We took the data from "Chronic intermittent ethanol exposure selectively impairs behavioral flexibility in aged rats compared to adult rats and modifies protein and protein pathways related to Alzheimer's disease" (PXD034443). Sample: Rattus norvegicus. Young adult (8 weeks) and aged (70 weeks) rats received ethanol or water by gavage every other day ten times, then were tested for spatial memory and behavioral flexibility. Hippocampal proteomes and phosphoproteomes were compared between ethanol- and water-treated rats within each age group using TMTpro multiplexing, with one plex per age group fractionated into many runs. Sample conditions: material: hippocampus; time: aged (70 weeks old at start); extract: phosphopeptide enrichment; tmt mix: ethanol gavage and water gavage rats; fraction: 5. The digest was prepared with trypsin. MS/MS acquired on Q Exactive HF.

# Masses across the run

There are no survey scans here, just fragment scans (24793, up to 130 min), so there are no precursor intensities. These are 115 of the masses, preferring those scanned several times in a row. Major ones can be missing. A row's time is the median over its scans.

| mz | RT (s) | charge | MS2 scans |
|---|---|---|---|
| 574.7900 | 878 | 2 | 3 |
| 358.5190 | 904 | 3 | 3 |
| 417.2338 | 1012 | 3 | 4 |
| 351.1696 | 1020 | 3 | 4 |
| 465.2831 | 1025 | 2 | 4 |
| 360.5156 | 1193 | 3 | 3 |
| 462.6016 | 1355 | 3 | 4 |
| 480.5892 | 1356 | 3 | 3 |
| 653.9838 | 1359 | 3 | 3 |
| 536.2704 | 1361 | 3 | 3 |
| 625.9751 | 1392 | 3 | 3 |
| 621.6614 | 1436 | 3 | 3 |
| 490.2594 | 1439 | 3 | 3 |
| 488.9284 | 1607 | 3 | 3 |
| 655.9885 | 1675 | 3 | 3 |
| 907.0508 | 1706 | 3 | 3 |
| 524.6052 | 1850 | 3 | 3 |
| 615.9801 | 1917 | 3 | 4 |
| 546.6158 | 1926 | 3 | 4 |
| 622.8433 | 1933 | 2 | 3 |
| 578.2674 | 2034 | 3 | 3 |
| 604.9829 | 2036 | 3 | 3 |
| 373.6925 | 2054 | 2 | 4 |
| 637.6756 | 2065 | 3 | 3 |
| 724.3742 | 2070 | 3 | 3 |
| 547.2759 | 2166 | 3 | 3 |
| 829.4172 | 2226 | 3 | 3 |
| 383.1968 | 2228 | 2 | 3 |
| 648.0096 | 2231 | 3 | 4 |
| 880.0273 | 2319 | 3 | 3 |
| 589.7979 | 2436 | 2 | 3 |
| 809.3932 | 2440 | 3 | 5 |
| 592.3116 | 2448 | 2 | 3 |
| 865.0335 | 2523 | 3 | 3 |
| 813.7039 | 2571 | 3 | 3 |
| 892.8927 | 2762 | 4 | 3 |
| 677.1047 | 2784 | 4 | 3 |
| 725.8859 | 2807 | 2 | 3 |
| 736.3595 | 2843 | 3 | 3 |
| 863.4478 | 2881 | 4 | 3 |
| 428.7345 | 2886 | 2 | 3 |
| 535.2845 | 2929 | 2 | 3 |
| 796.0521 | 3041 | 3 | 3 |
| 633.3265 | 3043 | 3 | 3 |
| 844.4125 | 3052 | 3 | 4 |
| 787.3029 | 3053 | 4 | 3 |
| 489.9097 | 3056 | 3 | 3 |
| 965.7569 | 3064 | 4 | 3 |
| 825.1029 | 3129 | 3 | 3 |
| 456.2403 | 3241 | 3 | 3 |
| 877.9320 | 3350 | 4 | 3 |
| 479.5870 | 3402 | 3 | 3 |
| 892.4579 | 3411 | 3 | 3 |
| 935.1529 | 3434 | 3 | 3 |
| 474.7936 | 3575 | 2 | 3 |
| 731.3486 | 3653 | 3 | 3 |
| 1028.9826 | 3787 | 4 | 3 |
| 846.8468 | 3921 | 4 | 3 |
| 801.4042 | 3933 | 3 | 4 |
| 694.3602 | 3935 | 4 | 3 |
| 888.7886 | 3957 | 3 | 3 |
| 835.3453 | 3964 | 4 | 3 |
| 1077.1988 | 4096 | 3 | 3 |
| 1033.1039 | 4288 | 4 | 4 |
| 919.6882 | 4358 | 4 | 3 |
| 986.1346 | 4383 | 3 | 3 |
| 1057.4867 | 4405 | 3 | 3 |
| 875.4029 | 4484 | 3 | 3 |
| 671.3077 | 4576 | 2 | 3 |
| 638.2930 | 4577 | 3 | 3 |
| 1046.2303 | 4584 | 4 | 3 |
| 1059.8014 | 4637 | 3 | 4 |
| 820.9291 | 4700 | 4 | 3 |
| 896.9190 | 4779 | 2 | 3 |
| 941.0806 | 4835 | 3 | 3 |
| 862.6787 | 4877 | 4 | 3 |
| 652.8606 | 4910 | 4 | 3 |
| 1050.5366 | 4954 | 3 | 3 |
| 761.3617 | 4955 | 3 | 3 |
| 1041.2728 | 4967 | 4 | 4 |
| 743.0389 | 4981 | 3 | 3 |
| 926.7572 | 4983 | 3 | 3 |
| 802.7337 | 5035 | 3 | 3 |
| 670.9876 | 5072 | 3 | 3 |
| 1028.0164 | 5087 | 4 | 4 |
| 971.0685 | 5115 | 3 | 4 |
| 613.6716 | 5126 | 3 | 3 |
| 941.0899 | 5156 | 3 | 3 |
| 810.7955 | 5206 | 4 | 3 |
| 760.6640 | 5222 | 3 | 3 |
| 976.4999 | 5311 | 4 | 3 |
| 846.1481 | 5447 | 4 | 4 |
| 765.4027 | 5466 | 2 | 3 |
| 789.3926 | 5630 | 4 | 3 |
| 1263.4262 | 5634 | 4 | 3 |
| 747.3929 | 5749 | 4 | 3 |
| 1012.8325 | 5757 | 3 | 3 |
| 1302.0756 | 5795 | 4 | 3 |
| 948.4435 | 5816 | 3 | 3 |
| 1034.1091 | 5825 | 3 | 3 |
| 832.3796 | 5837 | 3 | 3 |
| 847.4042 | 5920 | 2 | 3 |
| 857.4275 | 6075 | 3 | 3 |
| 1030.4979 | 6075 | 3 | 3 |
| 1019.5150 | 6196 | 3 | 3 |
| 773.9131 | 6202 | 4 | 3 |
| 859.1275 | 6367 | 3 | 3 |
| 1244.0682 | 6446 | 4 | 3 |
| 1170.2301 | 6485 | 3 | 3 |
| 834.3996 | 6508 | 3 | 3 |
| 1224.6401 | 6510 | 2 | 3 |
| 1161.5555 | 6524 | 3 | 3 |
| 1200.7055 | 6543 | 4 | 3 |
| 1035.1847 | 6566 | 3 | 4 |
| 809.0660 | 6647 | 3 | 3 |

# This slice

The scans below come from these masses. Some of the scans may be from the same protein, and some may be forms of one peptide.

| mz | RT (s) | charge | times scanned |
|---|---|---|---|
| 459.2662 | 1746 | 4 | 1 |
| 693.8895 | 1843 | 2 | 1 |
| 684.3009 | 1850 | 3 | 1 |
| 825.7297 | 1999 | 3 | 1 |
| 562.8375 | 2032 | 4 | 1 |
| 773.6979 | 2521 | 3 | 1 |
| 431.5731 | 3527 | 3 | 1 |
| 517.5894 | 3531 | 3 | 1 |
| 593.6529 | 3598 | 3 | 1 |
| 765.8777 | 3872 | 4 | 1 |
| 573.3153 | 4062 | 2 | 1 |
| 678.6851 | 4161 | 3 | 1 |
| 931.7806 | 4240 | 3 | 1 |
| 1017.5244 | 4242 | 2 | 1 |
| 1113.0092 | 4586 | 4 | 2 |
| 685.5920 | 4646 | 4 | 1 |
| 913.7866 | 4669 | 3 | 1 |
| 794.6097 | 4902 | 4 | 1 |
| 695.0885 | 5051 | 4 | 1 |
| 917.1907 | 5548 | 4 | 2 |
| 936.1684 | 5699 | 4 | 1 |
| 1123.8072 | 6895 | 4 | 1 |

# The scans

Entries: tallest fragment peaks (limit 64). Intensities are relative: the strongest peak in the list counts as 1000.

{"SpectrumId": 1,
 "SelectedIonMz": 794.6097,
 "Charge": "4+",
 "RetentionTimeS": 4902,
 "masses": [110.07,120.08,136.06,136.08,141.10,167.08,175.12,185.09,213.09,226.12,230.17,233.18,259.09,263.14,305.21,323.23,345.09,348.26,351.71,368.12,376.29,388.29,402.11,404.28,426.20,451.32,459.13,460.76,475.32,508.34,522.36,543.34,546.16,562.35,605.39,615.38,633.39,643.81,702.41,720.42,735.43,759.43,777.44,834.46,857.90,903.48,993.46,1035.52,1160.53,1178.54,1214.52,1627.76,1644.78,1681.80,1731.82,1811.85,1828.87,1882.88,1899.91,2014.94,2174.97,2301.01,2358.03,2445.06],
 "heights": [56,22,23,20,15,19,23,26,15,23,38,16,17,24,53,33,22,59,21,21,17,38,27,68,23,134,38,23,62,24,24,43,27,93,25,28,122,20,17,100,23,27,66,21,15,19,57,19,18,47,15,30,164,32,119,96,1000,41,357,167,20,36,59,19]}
Best candidate: (+304.21)-VASASGGS(+79.97)C(+57.02)DAPSPFNHRPGRPYC(+57.02)PF
Match probability: 99%
Source protein: Drebrin (Dbn1, Q07266)
Annotation:
mz,ion
263.14,y2
993.46,y8
643.81,y10^2
1644.78,y13
1731.82,y14
1828.87,y15
1899.91,y16
2014.94,y17
2174.97,y18
404.28,b1
475.32,b2
562.35,b3
633.39,b4
720.42,b5
777.44,b6
834.46,b7
1627.76,y13-NH3
857.90,y14-NH3^2
1811.85,y15-NH3
1882.88,y16-NH3
2301.01,y20-H3PO4
2358.03,y21-H3PO4
2445.06,y22-H3PO4
615.38,b4-H2O
702.41,b5-H2O
759.43,b6-H2O
903.48,b8-H3PO4
1178.54,b10-H3PO4
376.29,a1
605.39,a4
167.08,internal PS-H2O
185.09,internal PS
110.07,immonium H
120.08,immonium F
136.08,immonium Y
305.21,intact tag

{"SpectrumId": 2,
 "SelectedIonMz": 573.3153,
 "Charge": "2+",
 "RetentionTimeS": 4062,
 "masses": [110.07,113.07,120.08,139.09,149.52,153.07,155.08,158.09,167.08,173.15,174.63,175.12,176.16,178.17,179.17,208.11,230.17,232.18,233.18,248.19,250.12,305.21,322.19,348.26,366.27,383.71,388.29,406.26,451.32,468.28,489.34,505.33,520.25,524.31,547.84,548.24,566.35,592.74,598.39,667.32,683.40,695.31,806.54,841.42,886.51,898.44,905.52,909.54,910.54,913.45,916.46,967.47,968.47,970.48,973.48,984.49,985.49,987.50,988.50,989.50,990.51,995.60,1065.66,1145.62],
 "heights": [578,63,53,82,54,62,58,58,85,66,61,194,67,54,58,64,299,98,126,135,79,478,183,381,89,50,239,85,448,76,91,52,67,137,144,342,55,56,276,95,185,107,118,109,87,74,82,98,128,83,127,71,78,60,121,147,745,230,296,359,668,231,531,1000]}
Best candidate: no reliable match

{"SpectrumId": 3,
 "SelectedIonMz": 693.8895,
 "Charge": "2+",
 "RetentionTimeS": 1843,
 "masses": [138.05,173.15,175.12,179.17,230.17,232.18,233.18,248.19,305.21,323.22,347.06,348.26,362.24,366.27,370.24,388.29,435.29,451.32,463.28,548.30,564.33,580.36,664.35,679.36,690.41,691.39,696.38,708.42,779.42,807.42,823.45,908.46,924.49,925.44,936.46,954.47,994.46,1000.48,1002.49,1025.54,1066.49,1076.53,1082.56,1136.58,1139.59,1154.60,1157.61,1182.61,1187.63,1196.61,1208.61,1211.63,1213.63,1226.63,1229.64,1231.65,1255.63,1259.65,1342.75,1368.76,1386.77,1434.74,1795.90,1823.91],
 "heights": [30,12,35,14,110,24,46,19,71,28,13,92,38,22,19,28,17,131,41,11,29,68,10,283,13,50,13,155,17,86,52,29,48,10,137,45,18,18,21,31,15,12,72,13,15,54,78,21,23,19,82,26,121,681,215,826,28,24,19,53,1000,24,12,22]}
Best candidate: (+304.21)-GTTDQEK(+304.21)
Match probability: 99%
Source protein: Microtubule-associated protein 2 (Map2, P15146)
Annotation:
mz,ion
451.32,y1
580.36,y2
708.42,y3
823.45,y4
924.49,y5
1025.54,y6
362.24,b1
463.28,b2
564.33,b3
679.36,b4
807.42,b5
936.46,b6
690.41,y3-H2O
691.39,y3-NH3
435.29,a2
779.42,a5
908.46,a6
1386.77,prec
305.21,intact tag

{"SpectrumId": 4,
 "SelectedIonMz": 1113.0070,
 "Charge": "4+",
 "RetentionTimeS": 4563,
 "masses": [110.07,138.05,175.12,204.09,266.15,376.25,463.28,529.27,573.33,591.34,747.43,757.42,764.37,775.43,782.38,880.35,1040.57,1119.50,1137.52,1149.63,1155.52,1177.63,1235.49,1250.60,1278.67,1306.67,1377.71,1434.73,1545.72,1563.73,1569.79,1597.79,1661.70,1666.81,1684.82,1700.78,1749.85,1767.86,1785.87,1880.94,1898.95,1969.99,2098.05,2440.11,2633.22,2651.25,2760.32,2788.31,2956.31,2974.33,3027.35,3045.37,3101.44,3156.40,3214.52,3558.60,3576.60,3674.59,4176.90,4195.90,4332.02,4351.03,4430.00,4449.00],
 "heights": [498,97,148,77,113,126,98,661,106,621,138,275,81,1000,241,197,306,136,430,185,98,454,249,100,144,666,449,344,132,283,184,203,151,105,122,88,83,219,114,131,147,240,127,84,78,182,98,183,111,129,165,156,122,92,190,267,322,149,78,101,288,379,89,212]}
Best candidate: (+304.21)-ASQPSPPAHEAGYSTLAQSYTSDHPSELPEEPSS(+79.97)PQER
Match probability: 80%
Close rivals: (+304.21)-ASQPSPPAHEAGYSTLAQSYTSDHPSELPEEPS(+79.97)SPQER [20%]
Source protein: Microtubule-associated protein 2 (Map2, P15146)
Annotation (top candidate):
mz,ion
175.12,y1
529.27,y4
880.35,y7
1235.49,y10
1661.70,y14
3674.59,y33
376.25,b1
463.28,b2
591.34,b3
775.43,b5
1040.57,b8
1177.63,b9
1306.67,b10
1377.71,b11
1434.73,b12
1597.79,b13
1684.82,b14
1785.87,b15
1898.95,b16
1969.99,b17
2098.05,b18
2651.25,b23
2788.31,b24
3101.44,b27
3214.52,b28
782.38,y7-H3PO4
1137.52,y10-H3PO4
1250.60,y11-H3PO4
1563.73,y14-H3PO4
1700.78,y15-H3PO4
2974.33,y27-H3PO4
3045.37,y28-H3PO4
3576.60,y33-H3PO4
573.33,b3-H2O
757.42,b5-H2O
1666.81,b14-H2O
1767.86,b15-H2O
1880.94,b16-H2O
2633.22,b23-H2O
4176.90,b37-H3PO4
747.43,a5
1149.63,a9
1278.67,a10
1569.79,a13
2760.32,a24
4449.00,prec
266.15,internal PPA
110.07,immonium H

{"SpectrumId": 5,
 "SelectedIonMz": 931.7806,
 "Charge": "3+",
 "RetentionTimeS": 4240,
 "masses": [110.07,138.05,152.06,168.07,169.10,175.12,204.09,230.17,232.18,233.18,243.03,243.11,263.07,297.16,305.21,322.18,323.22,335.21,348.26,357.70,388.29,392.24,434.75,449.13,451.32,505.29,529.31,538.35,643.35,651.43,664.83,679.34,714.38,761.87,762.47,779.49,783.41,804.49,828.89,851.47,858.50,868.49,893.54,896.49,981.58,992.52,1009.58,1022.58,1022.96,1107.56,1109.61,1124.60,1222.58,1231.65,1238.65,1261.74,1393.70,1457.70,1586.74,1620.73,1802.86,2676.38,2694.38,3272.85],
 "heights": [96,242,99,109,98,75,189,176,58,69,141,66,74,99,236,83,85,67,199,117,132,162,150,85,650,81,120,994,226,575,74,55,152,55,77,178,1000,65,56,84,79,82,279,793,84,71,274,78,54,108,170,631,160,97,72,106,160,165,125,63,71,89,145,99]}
Best candidate: (+304.21)-SHNAS(+79.97)IIDM(+15.99)GEESENQLSK(+304.21)
Match probability: 99%
Source protein: Calcium-dependent secretion activator 1 (Cadps, Q62717)
Annotation:
mz,ion
451.32,y1
538.35,y2
651.43,y3
779.49,y4
893.54,y5
1022.58,y6
1109.61,y7
1238.65,y8
392.24,b1
529.31,b2
643.35,b3
322.18,b3^2
714.38,b4
357.70,b4^2
1107.56,b7
1222.58,b8
762.47,y4-NH3
783.41,b5-H3PO4
896.49,b6-H3PO4
1009.58,b7-H3PO4
505.29,b7-H3PO4^2
1124.60,b8-H3PO4
664.83,b10-H3PO4^2
1457.70,b11-H3PO4
1586.74,b12-H3PO4
1620.73,b12-CH4SO
1022.96,b16-H3PO4^2
243.11,internal NQ
263.07,internal DM(+15.99)
449.13,internal DM(+15.99)GE
110.07,immonium H
305.21,intact tag

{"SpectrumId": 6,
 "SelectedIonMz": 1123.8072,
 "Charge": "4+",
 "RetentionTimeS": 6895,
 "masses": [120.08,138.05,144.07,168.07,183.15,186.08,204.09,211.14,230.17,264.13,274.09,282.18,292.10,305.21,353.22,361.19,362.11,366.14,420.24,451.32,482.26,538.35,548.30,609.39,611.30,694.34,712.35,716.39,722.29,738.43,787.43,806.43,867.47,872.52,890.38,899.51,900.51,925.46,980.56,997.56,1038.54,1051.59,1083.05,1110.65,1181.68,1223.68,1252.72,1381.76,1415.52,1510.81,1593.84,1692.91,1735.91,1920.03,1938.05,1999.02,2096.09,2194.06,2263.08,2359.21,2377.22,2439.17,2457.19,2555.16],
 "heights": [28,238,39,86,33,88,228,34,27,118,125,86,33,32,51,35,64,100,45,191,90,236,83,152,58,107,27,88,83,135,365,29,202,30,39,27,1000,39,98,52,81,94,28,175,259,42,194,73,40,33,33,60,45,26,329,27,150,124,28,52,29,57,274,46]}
Best candidate: (+304.21)-DQPAALPLAAEETVNLPPS(+79.97)PPPS(+79.97)PASEQTAALEEASK(+304.21)
Match probability: 90%
Close rivals: (+304.21)-DQPAALPLAAEETVNLPPS(+79.97)PPPSPAS(+79.97)EQTAALEEASK(+304.21) [5%]
Source protein: a variant or close relative of Microtubule-associated protein 2 (Map2, P15146)
Annotation (top candidate):
mz,ion
451.32,y1
538.35,y2
609.39,y3
738.43,y4
867.47,y5
980.56,y6
1051.59,y7
1223.68,y9
1735.91,y14
2194.06,y18
2555.16,y21
420.24,b1
548.30,b2
716.39,b4
787.43,b5
900.51,b6
997.56,b7
1110.65,b8
1181.68,b9
1252.72,b10
1381.76,b11
1510.81,b12
1938.05,b16
1999.02,y17-H3PO4
2096.09,y18-H3PO4
2263.08,y19-H3PO4
2457.19,y21-H3PO4
1593.84,b13-H2O
1692.91,b14-H2O
1920.03,b16-H2O
872.52,a6
183.15,internal LP-CO
211.14,internal LP
282.18,internal ALP
353.22,internal PAAL
362.11,internal PPS(+79.97)
482.26,internal PLAAE
611.30,internal PLAAEE
305.21,intact tag

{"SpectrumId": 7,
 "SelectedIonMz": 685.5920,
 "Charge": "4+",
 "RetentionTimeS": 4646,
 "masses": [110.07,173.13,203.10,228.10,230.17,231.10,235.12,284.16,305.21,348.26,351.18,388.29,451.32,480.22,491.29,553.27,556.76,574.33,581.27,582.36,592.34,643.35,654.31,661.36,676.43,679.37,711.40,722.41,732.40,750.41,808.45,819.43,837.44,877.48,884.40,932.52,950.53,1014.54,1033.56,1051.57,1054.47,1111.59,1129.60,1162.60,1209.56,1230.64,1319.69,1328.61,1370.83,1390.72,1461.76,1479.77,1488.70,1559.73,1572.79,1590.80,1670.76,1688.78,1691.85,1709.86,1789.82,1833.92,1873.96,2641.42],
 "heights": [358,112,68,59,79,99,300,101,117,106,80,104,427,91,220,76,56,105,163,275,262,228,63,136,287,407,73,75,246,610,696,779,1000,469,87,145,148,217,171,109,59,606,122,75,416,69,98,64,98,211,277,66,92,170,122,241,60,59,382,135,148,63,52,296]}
Best candidate: (+304.21)-WTSASLTEAAAHPHS(+79.97)PEMK(+304.21)
Match probability: 99%
Source protein: Microtubule-associated protein 2 (Map2, P15146)
Annotation:
mz,ion
451.32,y1
582.36,y2
711.40,y3
808.45,y4
556.76,y6^2
1209.56,y7
1488.70,y10
1559.73,y11
1688.78,y12
1789.82,y13
491.29,b1
592.34,b2
679.37,b3
750.41,b4
837.44,b5
950.53,b6
1051.57,b7
877.48,y5-H3PO4
1014.54,y6-H3PO4
1111.59,y7-H3PO4
1328.61,y8-H2O
1319.69,y9-H3PO4
1390.72,y10-H3PO4
1461.76,y11-H3PO4
1590.80,y12-H3PO4
1670.76,y12-H2O
1691.85,y13-H3PO4
574.33,b2-H2O
661.36,b3-H2O
732.40,b4-H2O
819.43,b5-H2O
932.52,b6-H2O
1033.56,b7-H2O
1162.60,b8-H2O
1833.92,b15-H3PO4
722.41,a4
203.10,internal TE-CO
231.10,internal TE
235.12,internal HP
351.18,internal AAAH
110.07,immonium H
305.21,intact tag

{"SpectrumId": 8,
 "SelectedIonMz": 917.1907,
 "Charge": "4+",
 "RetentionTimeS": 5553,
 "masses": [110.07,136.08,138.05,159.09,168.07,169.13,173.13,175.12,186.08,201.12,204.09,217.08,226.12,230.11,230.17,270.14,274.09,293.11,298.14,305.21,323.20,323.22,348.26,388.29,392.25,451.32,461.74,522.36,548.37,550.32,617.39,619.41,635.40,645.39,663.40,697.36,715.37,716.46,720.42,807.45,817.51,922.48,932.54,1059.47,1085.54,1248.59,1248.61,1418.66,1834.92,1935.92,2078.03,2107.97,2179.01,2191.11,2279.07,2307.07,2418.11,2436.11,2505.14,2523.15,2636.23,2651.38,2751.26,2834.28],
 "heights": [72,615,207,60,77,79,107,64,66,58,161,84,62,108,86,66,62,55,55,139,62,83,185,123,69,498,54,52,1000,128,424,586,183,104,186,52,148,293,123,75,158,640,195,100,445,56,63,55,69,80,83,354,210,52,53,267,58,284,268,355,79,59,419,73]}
Best candidate: (+304.21)-STGLGSDYYELSDSRGNAQESLDTVS(+79.97)PK(+304.21) at M+1
Match probability: 65%
Close rivals: (+304.21)-STGLGSDYYELSDSRGN(+0.98)AQESLDT(+79.97)VSPK(+304.21) [35%]
Source protein: Microtubule-associated protein 2 (Map2, P15146)
Annotation (top candidate):
mz,ion
451.32,y1
548.37,y2
715.37,y3
392.25,b1
550.32,b3
663.40,b4
720.42,b5
807.45,b6
922.48,b7
1085.54,b8
1248.61,b9
1935.92,b15
617.39,y3-H3PO4
697.36,y3-H2O
716.46,y4-H3PO4
817.51,y5-H3PO4
932.54,y6-H3PO4
645.39,b4-H2O
2418.11,b20-NH3
2505.14,b21-NH3
2834.28,b24-NH3
635.40,a4
173.13,internal LS-CO
201.12,internal LS
217.08,internal ES
293.11,internal YE
136.08,immonium Y
305.21,intact tag

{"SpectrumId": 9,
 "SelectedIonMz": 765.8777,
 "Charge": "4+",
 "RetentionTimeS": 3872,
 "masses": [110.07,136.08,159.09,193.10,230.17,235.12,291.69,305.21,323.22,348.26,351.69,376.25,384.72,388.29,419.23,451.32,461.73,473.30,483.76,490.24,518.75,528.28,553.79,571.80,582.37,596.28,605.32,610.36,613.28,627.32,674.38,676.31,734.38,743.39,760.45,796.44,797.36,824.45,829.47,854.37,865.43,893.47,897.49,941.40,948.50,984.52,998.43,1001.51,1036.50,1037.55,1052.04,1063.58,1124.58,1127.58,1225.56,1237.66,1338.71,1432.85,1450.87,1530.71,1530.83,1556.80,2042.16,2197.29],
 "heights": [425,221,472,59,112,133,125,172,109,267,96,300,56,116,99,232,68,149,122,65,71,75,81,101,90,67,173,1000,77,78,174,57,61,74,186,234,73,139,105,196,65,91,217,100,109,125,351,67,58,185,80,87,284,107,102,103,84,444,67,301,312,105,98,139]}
Best candidate: (+304.21)-APHWTSASLTEAAAHPHS(+79.97)PEM(+15.99)K(+304.21)
Match probability: 99%
Source protein: Microtubule-associated protein 2 (Map2, P15146)
Annotation:
mz,ion
451.32,y1
824.45,y4
1225.56,y7
613.28,y7^2
376.25,b1
473.30,b2
610.36,b3
796.44,b4
897.49,b5
984.52,b6
528.28,b7^2
571.80,b8^2
743.39,b11^2
1556.80,b12
760.45,y4-CH4SO
893.47,y5-H3PO4
1127.58,y7-H3PO4
483.76,b6-H2O^2
1037.55,b7-H2O
1124.58,b8-H2O
1237.66,b9-H2O
1338.71,b10-H2O
734.38,b11-H2O^2
348.26,a1
582.37,a3
235.12,internal PH
110.07,immonium H
159.09,immonium W
305.21,intact tag

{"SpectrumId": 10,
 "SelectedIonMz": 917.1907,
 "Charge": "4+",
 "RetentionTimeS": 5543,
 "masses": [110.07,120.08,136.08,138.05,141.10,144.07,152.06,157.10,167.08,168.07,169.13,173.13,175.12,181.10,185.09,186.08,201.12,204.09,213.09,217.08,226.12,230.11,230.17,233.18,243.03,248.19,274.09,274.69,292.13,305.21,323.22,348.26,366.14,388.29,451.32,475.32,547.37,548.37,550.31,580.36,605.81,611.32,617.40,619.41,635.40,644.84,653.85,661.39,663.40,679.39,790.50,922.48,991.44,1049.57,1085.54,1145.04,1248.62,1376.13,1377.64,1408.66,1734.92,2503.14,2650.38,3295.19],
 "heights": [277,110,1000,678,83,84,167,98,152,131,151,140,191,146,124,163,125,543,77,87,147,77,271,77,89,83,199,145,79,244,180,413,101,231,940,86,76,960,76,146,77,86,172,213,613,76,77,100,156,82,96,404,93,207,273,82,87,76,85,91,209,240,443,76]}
Best candidate: (+304.21)-STGLGSDYYELSDSRGN(+0.98)AQES(+79.97)LDTVSPK(+304.21)
Match probability: 25%
Close rivals: (+304.21)-STGLGSDYYELS(+79.97)DSRGNAQESLDTVSPK(+304.21) at M+1 [15%]; (+304.21)-STGLGSDYYELSDS(+79.97)RGNAQESLDTVSPK(+304.21) at M+1 [15%]; (+304.21)-STGLGSDYYELSDSRGNAQES(+79.97)LDTVSPK(+304.21) at M+1 [10%]
Source protein: Microtubule-associated protein 2 (Map2, P15146), if the peptide is right
Annotation (top candidate):
mz,ion
451.32,y1
548.37,y2
274.69,y2^2
635.40,y3
1145.04,y18^2
550.31,b3
663.40,b4
922.48,b7
1085.54,b8
1248.62,b9
1377.64,b10
617.40,y3-H2O
136.08,immonium Y
305.21,intact tag

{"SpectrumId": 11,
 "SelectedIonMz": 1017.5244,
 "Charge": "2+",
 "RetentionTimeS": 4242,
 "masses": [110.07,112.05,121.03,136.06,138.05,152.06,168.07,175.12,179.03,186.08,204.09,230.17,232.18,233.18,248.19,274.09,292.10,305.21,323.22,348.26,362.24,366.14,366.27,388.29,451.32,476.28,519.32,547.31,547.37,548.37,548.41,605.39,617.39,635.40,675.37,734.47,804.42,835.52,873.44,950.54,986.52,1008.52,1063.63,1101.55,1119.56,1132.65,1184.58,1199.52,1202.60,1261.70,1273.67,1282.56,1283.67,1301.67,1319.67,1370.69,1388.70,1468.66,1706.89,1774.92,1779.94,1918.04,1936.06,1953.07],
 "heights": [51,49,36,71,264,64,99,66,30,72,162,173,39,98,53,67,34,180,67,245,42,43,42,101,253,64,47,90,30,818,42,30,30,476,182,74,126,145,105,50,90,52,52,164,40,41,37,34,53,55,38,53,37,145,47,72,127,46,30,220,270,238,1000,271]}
Best candidate: (+304.21)-GNAQES(+79.97)LDTVSPK(+304.21)
Match probability: 99%
Source protein: Microtubule-associated protein 2 (Map2, P15146)
Annotation:
mz,ion
451.32,y1
548.37,y2
635.40,y3
734.47,y4
835.52,y5
950.54,y6
1063.63,y7
362.24,b1
476.28,b2
547.31,b3
675.37,b4
804.42,b5
1199.52,b8
617.39,y3-H2O
1132.65,y8-H3PO4
1261.70,y9-H3PO4
873.44,b6-H3PO4
986.52,b7-H3PO4
1101.55,b8-H3PO4
1202.60,b9-H3PO4
1282.56,b9-H2O
1301.67,b10-H3PO4
1388.70,b11-H3PO4
1468.66,b11-H2O
519.32,a3
1008.52,prec-H2O^2
305.21,intact tag

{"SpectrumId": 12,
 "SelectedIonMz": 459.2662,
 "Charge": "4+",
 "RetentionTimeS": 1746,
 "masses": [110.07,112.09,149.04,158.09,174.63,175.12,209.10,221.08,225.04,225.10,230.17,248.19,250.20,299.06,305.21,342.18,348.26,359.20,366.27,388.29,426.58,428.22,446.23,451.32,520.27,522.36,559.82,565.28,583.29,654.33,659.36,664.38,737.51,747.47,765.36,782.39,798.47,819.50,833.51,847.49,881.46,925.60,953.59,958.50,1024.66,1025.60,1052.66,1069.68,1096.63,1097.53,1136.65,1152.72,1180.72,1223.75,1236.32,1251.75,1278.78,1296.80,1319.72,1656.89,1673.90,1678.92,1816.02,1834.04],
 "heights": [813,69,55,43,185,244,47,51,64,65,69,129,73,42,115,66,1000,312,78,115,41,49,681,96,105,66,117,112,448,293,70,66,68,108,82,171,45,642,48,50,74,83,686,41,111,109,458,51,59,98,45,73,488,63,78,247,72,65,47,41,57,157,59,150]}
Best candidate: (+304.21)-K(+304.21)SEVQAHSPSR
Match probability: 99%
Source protein: a variant or close relative of Microtubule-associated protein 2 (Map2, P15146)
Annotation:
mz,ion
175.12,y1
359.20,y3
446.23,y4
583.29,y5
654.33,y6
782.39,y7
881.46,y8
1097.53,y10
737.51,b1
953.59,b3
1052.66,b4
1180.72,b5
1251.75,b6
158.09,y1-NH3
342.18,y3-NH3
428.22,y4-H2O
565.28,y5-H2O
765.36,y7-NH3
925.60,a3
1024.66,a4
1152.72,a5
1223.75,a6
1834.04,prec
209.10,internal AH
225.10,internal HS
110.07,immonium H
112.09,immonium R-NH3
305.21,intact tag

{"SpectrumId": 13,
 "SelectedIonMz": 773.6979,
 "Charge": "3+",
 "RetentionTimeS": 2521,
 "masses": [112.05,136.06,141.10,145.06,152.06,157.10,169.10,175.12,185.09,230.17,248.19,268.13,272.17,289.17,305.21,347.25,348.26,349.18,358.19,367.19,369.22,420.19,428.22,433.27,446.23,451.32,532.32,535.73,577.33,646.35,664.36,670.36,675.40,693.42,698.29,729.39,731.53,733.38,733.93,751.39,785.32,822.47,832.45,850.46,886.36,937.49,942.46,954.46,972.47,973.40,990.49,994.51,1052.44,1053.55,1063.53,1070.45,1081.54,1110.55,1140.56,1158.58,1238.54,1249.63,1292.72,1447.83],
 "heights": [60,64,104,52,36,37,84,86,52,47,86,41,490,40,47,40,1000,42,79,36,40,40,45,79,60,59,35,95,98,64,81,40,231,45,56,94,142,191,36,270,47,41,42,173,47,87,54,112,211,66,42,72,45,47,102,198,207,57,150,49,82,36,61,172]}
Best candidate: (+304.21)-QGSSSVSGSPAPSTSGTST(+79.97)PR
Match probability: 75%
Close rivals: (+304.21)-QGSSSVSGSPAPSTSGTS(+79.97)TPR [15%]; (+304.21)-QGSSSVSGSPAPSTSGT(+79.97)STPR [5%]
Source protein: Voltage-dependent P/Q-type calcium channel subunit alpha (Cacna1a, A0A0G2JXK1)
Annotation (top candidate):
mz,ion
175.12,y1
272.17,y2
698.29,y6
785.32,y7
886.36,y8
973.40,y9
1070.45,y10
535.73,y10^2
1238.54,y12
433.27,b1
577.33,b3
664.36,b4
751.39,b5
850.46,b6
937.49,b7
994.51,b8
1081.54,b9
1249.63,b11
972.47,y10-H3PO4
1052.44,y10-H2O
1140.56,y12-H3PO4
646.35,b4-H2O
733.38,b5-H2O
832.45,b6-H2O
1063.53,b9-H2O
1053.55,a9
141.10,internal PA-CO
145.06,internal GS
157.10,internal SP-CO
169.10,internal PA
185.09,internal SP
305.21,intact tag

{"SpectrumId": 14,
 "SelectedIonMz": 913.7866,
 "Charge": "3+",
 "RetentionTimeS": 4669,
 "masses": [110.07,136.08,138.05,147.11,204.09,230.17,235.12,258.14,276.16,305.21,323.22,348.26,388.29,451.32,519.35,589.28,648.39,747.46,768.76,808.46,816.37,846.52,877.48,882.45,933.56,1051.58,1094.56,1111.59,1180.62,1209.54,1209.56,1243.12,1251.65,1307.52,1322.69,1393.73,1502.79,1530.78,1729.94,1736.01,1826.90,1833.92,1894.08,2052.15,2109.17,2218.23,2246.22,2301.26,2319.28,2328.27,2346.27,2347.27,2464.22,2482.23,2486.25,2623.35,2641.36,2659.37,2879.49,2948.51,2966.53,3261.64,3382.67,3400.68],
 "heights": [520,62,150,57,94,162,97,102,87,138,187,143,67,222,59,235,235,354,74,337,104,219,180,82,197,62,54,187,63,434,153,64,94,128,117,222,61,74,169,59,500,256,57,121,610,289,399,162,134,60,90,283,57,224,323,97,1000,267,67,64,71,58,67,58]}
Same neutral mass as scan 7, in a different charge state and at about the same time. Shared peaks include scan 7's b7, y1, y4 and y7.
Best candidate: (+304.21)-WTSASLTEAAAHPHS(+79.97)PEMK(+304.21)
Match probability: 99%
Source protein: Microtubule-associated protein 2 (Map2, P15146)
Annotation:
mz,ion
451.32,y1
808.46,y4
1209.56,y7
1051.58,b7
1180.62,b8
1251.65,b9
1322.69,b10
1393.73,b11
1530.78,b12
877.48,y5-H3PO4
1111.59,y7-H3PO4
1833.92,b15-H3PO4
1502.79,a12
110.07,immonium H
305.21,intact tag

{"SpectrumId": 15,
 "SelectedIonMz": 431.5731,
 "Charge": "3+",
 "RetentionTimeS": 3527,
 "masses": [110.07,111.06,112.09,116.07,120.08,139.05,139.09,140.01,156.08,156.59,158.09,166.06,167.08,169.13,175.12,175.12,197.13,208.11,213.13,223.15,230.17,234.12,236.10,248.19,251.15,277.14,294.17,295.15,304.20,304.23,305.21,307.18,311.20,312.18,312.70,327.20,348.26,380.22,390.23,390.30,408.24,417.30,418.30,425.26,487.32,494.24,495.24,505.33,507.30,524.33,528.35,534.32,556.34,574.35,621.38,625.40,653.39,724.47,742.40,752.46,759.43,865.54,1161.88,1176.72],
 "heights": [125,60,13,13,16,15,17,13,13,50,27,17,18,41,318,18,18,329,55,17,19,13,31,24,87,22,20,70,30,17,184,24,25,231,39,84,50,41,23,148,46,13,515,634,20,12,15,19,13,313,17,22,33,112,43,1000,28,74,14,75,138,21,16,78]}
Best candidate: (+304.21)-LSS(+79.97)PVLHR
Match probability: 98%
Source protein: Drebrin (Dbn1, Q07266)
Annotation:
mz,ion
175.12,y1
312.18,y2
156.59,y2^2
425.26,y3
213.13,y3^2
524.33,y4
621.38,y5
311.20,y5^2
418.30,b1
505.33,b2
158.09,y1-NH3
294.17,y2-H2O
295.15,y2-NH3
408.24,y3-NH3
507.30,y4-NH3
487.32,b2-H2O
574.35,b3-H3PO4
390.30,a1
169.13,internal PV-CO
197.13,internal PV
110.07,immonium H
112.09,immonium R-NH3
305.21,intact tag

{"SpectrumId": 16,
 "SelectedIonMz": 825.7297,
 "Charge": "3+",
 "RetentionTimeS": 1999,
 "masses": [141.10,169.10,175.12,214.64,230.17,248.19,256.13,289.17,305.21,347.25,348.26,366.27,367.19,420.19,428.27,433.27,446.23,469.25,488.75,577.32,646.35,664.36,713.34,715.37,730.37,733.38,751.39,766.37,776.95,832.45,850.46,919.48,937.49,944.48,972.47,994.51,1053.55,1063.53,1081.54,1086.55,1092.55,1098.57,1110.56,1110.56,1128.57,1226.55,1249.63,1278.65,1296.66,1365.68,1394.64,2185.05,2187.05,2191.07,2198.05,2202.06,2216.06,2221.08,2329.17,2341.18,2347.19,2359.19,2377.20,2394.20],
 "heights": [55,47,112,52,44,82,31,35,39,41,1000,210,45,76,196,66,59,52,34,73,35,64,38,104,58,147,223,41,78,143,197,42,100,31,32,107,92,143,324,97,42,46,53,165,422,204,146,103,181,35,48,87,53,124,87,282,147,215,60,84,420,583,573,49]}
Best candidate: (+304.21)-QGSSSVSGSPAPSTSGTST(+79.97)PRR
Match probability: 60%
Close rivals: (+304.21)-QGSSSVSGSPAPSTSGTS(+79.97)TPRR [15%]; (+304.21)-QGSSSVSGSPAPSTS(+79.97)GTSTPRR [10%]; (+304.21)-QGSSSVSGSPAPSTSGT(+79.97)STPRR [10%]
Source protein: Voltage-dependent P/Q-type calcium channel subunit alpha (Cacna1a, A0A0G2JXK1)
Annotation (top candidate):
mz,ion
175.12,y1
428.27,y3
214.64,y3^2
1226.55,y11
1394.64,y13
433.27,b1
577.32,b3
664.36,b4
751.39,b5
850.46,b6
937.49,b7
994.51,b8
1081.54,b9
1249.63,b11
944.48,y9-H3PO4
1128.57,y11-H3PO4
1296.66,y13-H3PO4
646.35,b4-H2O
733.38,b5-H2O
832.45,b6-H2O
919.48,b7-H2O
1063.53,b9-H2O
1053.55,a9
256.13,internal SPA
305.21,intact tag

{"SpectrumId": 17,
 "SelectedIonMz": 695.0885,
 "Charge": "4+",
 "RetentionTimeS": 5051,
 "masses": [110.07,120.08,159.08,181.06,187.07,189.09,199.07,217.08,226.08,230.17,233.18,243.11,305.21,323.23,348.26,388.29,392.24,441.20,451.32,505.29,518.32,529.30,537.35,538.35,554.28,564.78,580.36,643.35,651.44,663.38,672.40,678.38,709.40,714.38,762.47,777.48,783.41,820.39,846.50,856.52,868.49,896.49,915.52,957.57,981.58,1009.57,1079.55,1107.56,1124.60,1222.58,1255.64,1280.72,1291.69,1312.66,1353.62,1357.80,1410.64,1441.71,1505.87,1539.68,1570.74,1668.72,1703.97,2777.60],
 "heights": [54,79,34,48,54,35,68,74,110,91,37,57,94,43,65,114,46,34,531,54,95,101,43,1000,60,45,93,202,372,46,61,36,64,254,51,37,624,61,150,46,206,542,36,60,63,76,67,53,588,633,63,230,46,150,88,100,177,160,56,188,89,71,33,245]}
Against scan 5, the neutral mass is about 16.00 Da lighter. Recurring here: scan 5's b2, b3, b4, b7, b8, y1, y2 and y3.
Best candidate: (+304.21)-SHNAS(+79.97)IIDMGEESENQLSK(+304.21)
Match probability: 99%
Source protein: Calcium-dependent secretion activator 1 (Cadps, Q62717)
Annotation:
mz,ion
451.32,y1
538.35,y2
651.44,y3
392.24,b1
529.30,b2
643.35,b3
714.38,b4
441.20,b5^2
1107.56,b7
554.28,b7^2
1222.58,b8
1353.62,b9
1410.64,b10
1539.68,b11
1668.72,b12
762.47,y4-NH3
783.41,b5-H3PO4
896.49,b6-H3PO4
1009.57,b7-H3PO4
505.29,b7-H3PO4^2
1124.60,b8-H3PO4
1255.64,b9-H3PO4
1312.66,b10-H3PO4
1441.71,b11-H3PO4
1570.74,b12-H3PO4
1079.55,a7
159.08,internal GE-CO
187.07,internal GE
189.09,internal ES-CO
199.07,internal ES-H2O
217.08,internal ES
243.11,internal NQ
110.07,immonium H
305.21,intact tag

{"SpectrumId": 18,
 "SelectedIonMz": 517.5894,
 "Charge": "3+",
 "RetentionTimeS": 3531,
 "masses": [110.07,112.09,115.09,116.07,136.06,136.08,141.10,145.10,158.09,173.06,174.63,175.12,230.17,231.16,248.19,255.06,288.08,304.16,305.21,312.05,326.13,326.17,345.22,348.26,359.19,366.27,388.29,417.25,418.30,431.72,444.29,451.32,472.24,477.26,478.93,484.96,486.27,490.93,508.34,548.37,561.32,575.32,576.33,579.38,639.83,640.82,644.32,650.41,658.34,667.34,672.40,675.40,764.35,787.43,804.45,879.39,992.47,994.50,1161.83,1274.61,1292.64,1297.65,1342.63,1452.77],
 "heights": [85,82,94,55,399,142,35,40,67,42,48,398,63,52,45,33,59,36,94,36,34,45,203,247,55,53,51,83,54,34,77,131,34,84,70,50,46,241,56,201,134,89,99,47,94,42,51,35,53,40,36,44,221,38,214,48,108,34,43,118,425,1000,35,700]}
Best candidate: (+304.21)-RLDDYS(+79.97)LER
Match probability: 99%
Source protein: Voltage-dependent P/Q-type calcium channel subunit alpha (Cacna1a, A0A0G2JXK1)
Annotation:
mz,ion
175.12,y1
304.16,y2
417.25,y3
231.16,b1^2
345.22,b3^2
804.45,b4
158.09,y1-NH3
486.27,y4-H3PO4
764.35,y6-H3PO4
879.39,y7-H3PO4
992.47,y8-H3PO4
672.40,b3-NH3
787.43,b4-NH3
575.32,b7-H3PO4^2
639.83,b8-H3PO4^2
112.09,immonium R-NH3
136.08,immonium Y
305.21,intact tag

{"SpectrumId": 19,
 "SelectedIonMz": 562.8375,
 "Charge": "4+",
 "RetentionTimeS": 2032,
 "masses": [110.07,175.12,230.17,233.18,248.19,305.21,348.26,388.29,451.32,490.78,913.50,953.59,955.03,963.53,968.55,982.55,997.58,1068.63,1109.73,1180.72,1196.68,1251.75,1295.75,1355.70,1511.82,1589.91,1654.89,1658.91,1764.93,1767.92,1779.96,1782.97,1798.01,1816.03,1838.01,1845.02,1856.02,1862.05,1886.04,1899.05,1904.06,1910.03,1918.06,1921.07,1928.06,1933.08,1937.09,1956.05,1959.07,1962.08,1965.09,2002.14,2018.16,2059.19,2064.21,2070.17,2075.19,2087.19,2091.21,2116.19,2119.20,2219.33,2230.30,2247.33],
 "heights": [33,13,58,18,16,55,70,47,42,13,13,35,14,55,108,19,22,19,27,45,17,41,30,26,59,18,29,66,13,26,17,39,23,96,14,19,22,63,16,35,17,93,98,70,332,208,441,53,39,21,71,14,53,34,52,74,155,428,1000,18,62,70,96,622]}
Best candidate: (+304.21)-K(+304.21)SEVQAHS(-18.01)PSRK(+304.21)
Match probability: 20%
Close rivals: (+304.21)-K(+304.21)SEVQAHSPS(-18.01)RK(+304.21) [20%]
Source protein: a variant or close relative of Microtubule-associated protein 2 (Map2, P15146), if the peptide is right
Annotation (top candidate):
mz,ion
451.32,y1
997.58,y6
1068.63,y7
1196.68,y8
1295.75,y9
1511.82,y11
953.59,b3
1180.72,b5
1251.75,b6
1798.01,b11
490.78,y6-NH3^2
110.07,immonium H
305.21,intact tag

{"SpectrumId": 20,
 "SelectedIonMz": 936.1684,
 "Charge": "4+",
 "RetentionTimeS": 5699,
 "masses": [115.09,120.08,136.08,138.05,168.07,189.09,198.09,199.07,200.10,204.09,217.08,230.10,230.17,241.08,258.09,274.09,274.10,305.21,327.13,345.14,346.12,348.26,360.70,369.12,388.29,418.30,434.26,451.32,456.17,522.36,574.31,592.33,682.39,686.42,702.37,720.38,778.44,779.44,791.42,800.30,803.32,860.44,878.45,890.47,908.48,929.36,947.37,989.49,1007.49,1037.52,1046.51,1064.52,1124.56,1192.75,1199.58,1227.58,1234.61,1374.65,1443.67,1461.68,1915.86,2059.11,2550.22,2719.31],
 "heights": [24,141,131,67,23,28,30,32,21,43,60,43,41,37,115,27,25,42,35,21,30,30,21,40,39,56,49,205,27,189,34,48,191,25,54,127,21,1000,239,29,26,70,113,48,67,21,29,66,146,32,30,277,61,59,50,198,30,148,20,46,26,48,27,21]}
Best candidate: (+304.21)-EGTQASEGYFSQS(+79.97)QEEEFAQSEEPC(+57.02)AK(+304.21)
Match probability: 95%
Source protein: a variant or close relative of Drebrin (Dbn1, Q07266)
Annotation:
mz,ion
451.32,y1
522.36,y2
682.39,y3
779.44,y4
908.48,y5
1037.52,y6
1124.56,y7
434.26,b1
592.33,b3
720.38,b4
791.42,b5
878.45,b6
1007.49,b7
1064.52,b8
1227.58,b9
1374.65,b10
1461.68,b11
890.47,y5-H2O
1234.61,y8-H2O
574.31,b3-H2O
702.37,b4-H2O
860.44,b6-H2O
989.49,b7-H2O
1046.51,b8-H2O
1443.67,b11-H2O
1915.86,b15-H3PO4
1199.58,a9
189.09,internal SE-CO
199.07,internal SE-H2O
200.10,internal QA
217.08,internal SE
230.10,internal PC(+57.02)-CO
258.09,internal PC(+57.02)
274.10,internal SEG
327.13,internal QSE-H2O
345.14,internal QSE
346.12,internal SEE
120.08,immonium F
136.08,immonium Y
305.21,intact tag

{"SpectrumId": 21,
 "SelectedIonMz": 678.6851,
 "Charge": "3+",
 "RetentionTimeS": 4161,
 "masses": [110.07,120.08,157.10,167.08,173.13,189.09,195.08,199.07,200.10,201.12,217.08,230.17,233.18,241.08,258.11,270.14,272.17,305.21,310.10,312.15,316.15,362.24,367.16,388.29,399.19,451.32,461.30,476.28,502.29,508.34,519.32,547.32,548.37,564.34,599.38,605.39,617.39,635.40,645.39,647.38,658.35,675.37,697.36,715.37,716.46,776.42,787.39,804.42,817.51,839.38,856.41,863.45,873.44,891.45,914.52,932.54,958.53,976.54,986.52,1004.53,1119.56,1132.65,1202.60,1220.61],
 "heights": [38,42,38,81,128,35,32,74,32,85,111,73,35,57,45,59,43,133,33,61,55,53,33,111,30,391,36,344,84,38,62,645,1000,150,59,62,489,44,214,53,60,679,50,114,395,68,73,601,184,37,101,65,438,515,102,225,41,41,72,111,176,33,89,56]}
The same neutral mass as scan 11, in a different charge state. A modification may sit on another residue here, which would move the fragments between the two sites. The peaks in common include scan 11's b1, b2, b3, b4, b5, y1 and y2.
Best candidate: (+304.21)-GNAQESLDTVS(+79.97)PK(+304.21)
Match probability: 99%
Source protein: Microtubule-associated protein 2 (Map2, P15146)
Annotation:
mz,ion
451.32,y1
548.37,y2
715.37,y3
362.24,b1
476.28,b2
547.32,b3
675.37,b4
804.42,b5
891.45,b6
1004.53,b7
1119.56,b8
1220.61,b9
617.39,y3-H3PO4
697.36,y3-H2O
716.46,y4-H3PO4
817.51,y5-H3PO4
932.54,y6-H3PO4
1132.65,y8-H3PO4
658.35,b4-NH3
787.39,b5-NH3
873.44,b6-H2O
986.52,b7-H2O
1202.60,b9-H2O
519.32,a3
647.38,a4
776.42,a5
863.45,a6
976.54,a7
173.13,internal SL-CO
189.09,internal ES-CO
199.07,internal ES-H2O
200.10,internal AQ
201.12,internal SL
217.08,internal ES
258.11,internal QE
316.15,internal SLD
305.21,intact tag

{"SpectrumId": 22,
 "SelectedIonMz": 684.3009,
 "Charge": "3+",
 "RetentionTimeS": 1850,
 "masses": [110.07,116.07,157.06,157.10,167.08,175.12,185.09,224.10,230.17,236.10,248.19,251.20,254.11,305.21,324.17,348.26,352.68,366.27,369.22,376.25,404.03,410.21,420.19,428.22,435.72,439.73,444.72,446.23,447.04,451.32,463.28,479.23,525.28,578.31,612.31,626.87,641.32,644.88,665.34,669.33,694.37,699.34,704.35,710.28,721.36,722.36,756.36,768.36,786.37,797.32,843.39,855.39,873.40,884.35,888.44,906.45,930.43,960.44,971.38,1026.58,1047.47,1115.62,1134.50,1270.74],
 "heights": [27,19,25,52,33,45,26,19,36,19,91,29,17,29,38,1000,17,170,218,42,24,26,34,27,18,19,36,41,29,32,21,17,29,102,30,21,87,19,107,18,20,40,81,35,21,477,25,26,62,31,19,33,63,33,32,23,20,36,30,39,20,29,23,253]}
Best candidate: (+304.21)-ASDSGPSSSSSSSSS(+79.97)PPR
Match probability: 85%
Close rivals: (+304.21)-ASDSGPSSSSSSSS(+79.97)SPPR [10%]
Source protein: Drebrin (Dbn1, Q07266)
Annotation (top candidate):
mz,ion
175.12,y1
369.22,y3
710.28,y6
797.32,y7
884.35,y8
971.38,y9
376.25,b1
463.28,b2
578.31,b3
665.34,b4
722.36,b5
906.45,b7
525.28,y5-H3PO4
612.31,y6-H3PO4
699.34,y7-H3PO4
786.37,y8-H3PO4
873.40,y9-H3PO4
960.44,y10-H3PO4
1047.47,y11-H3PO4
1134.50,y12-H3PO4
704.35,b5-H2O
888.44,b7-H2O
348.26,a1
694.37,a5
157.10,internal PS-CO
167.08,internal PS-H2O
185.09,internal PS
305.21,intact tag

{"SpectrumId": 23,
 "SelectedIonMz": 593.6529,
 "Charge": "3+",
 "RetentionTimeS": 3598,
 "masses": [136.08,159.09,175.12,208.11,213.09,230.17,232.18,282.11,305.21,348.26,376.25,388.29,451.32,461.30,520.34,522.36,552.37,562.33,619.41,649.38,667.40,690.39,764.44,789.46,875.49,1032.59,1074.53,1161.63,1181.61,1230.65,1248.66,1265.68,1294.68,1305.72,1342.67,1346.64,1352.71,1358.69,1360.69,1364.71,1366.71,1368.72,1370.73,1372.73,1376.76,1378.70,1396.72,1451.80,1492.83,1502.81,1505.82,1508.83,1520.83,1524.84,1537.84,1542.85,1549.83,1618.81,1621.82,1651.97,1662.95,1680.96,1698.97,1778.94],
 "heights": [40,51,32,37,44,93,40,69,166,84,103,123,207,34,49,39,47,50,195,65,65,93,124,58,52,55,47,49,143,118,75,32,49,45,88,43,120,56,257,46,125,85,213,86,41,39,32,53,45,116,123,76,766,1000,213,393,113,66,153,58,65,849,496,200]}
Best candidate: (+304.21)-AWQVSRES(+79.97)K(+304.21)
Match probability: 85%
Source protein: Regulator of G-protein signaling 19 (Rgs19, O70521)
Annotation:
mz,ion
451.32,y1
376.25,b1
562.33,b2
690.39,b3
789.46,b4
1032.59,b6
1161.63,b7
520.34,y2-H3PO4
649.38,y3-H3PO4
1305.72,y8-H3PO4
1230.65,b8-H3PO4
348.26,a1
1778.94,prec
159.09,immonium W
305.21,intact tag

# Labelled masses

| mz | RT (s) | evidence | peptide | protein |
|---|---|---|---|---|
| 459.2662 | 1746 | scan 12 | (+304.21)-K(+304.21)SEVQAHSPSR | a variant or close relative of Map2 |
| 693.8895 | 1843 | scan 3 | (+304.21)-GTTDQEK(+304.21) | Map2 |
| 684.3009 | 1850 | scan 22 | (+304.21)-ASDSGPSSSSSSSSS(+79.97)PPR (site uncertain) | Dbn1 |
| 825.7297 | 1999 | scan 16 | (+304.21)-QGSSSVSGSPAPSTSGTST(+79.97)PRR (site uncertain) | Cacna1a |
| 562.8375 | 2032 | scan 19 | (+304.21)-K(+304.21)SEVQAHS(-18.01)PSRK(+304.21) (only a guess) | a variant or close relative of Map2, if the peptide is right |
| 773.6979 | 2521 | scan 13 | (+304.21)-QGSSSVSGSPAPSTSGTST(+79.97)PR (site uncertain) | Cacna1a |
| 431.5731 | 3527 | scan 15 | (+304.21)-LSS(+79.97)PVLHR | Dbn1 |
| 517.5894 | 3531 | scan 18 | (+304.21)-RLDDYS(+79.97)LER | Cacna1a |
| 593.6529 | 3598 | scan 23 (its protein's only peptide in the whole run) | (+304.21)-AWQVSRES(+79.97)K(+304.21) | Rgs19 (rests on one peptide) |
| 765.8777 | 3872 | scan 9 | (+304.21)-APHWTSASLTEAAAHPHS(+79.97)PEM(+15.99)K(+304.21) | Map2 |
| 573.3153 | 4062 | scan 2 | unassigned | - |
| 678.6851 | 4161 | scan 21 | (+304.21)-GNAQESLDTVS(+79.97)PK(+304.21) | Map2 |
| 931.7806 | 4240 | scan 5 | (+304.21)-SHNAS(+79.97)IIDM(+15.99)GEESENQLSK(+304.21) | Cadps |
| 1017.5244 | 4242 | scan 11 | (+304.21)-GNAQES(+79.97)LDTVSPK(+304.21) | Map2 |
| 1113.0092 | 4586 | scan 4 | (+304.21)-ASQPSPPAHEAGYSTLAQSYTSDHPSELPEEPSS(+79.97)PQER (site uncertain) | Map2 |
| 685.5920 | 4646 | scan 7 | (+304.21)-WTSASLTEAAAHPHS(+79.97)PEMK(+304.21) | Map2 |
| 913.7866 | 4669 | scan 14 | (+304.21)-WTSASLTEAAAHPHS(+79.97)PEMK(+304.21) | Map2 |
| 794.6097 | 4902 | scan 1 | (+304.21)-VASASGGS(+79.97)C(+57.02)DAPSPFNHRPGRPYC(+57.02)PF | Dbn1 |
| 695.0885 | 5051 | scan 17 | (+304.21)-SHNAS(+79.97)IIDMGEESENQLSK(+304.21) | Cadps |
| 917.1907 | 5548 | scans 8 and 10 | (+304.21)-STGLGSDYYELSDSRGNAQESLDTVS(+79.97)PK(+304.21) at M+1 (modification uncertain) | Map2 |
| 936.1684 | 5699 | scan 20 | (+304.21)-EGTQASEGYFSQS(+79.97)QEEEFAQSEEPC(+57.02)AK(+304.21) | a variant or close relative of Dbn1 |
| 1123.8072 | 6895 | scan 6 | (+304.21)-DQPAALPLAAEETVNLPPS(+79.97)PPPS(+79.97)PASEQTAALEEASK(+304.21) (site uncertain) | a variant or close relative of Map2 |

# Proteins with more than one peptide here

- Scans 1, 15, 20 and 22: 4 peptides of Drebrin (Dbn1, Q07266) or of its close relatives.
- Scans 3, 4, 6, 7, 8, 9, 11, 12, 14 and 21: 8 peptides of Microtubule-associated protein 2 (Map2, P15146) or of its close relatives. Scans 10 and 19 may belong here too.
- Scans 13, 16 and 18: 3 peptides of Voltage-dependent P/Q-type calcium channel subunit alpha (Cacna1a, A0A0G2JXK1). These scans cover residues 2176-2184 and 2302-2323 of its 2458 residues.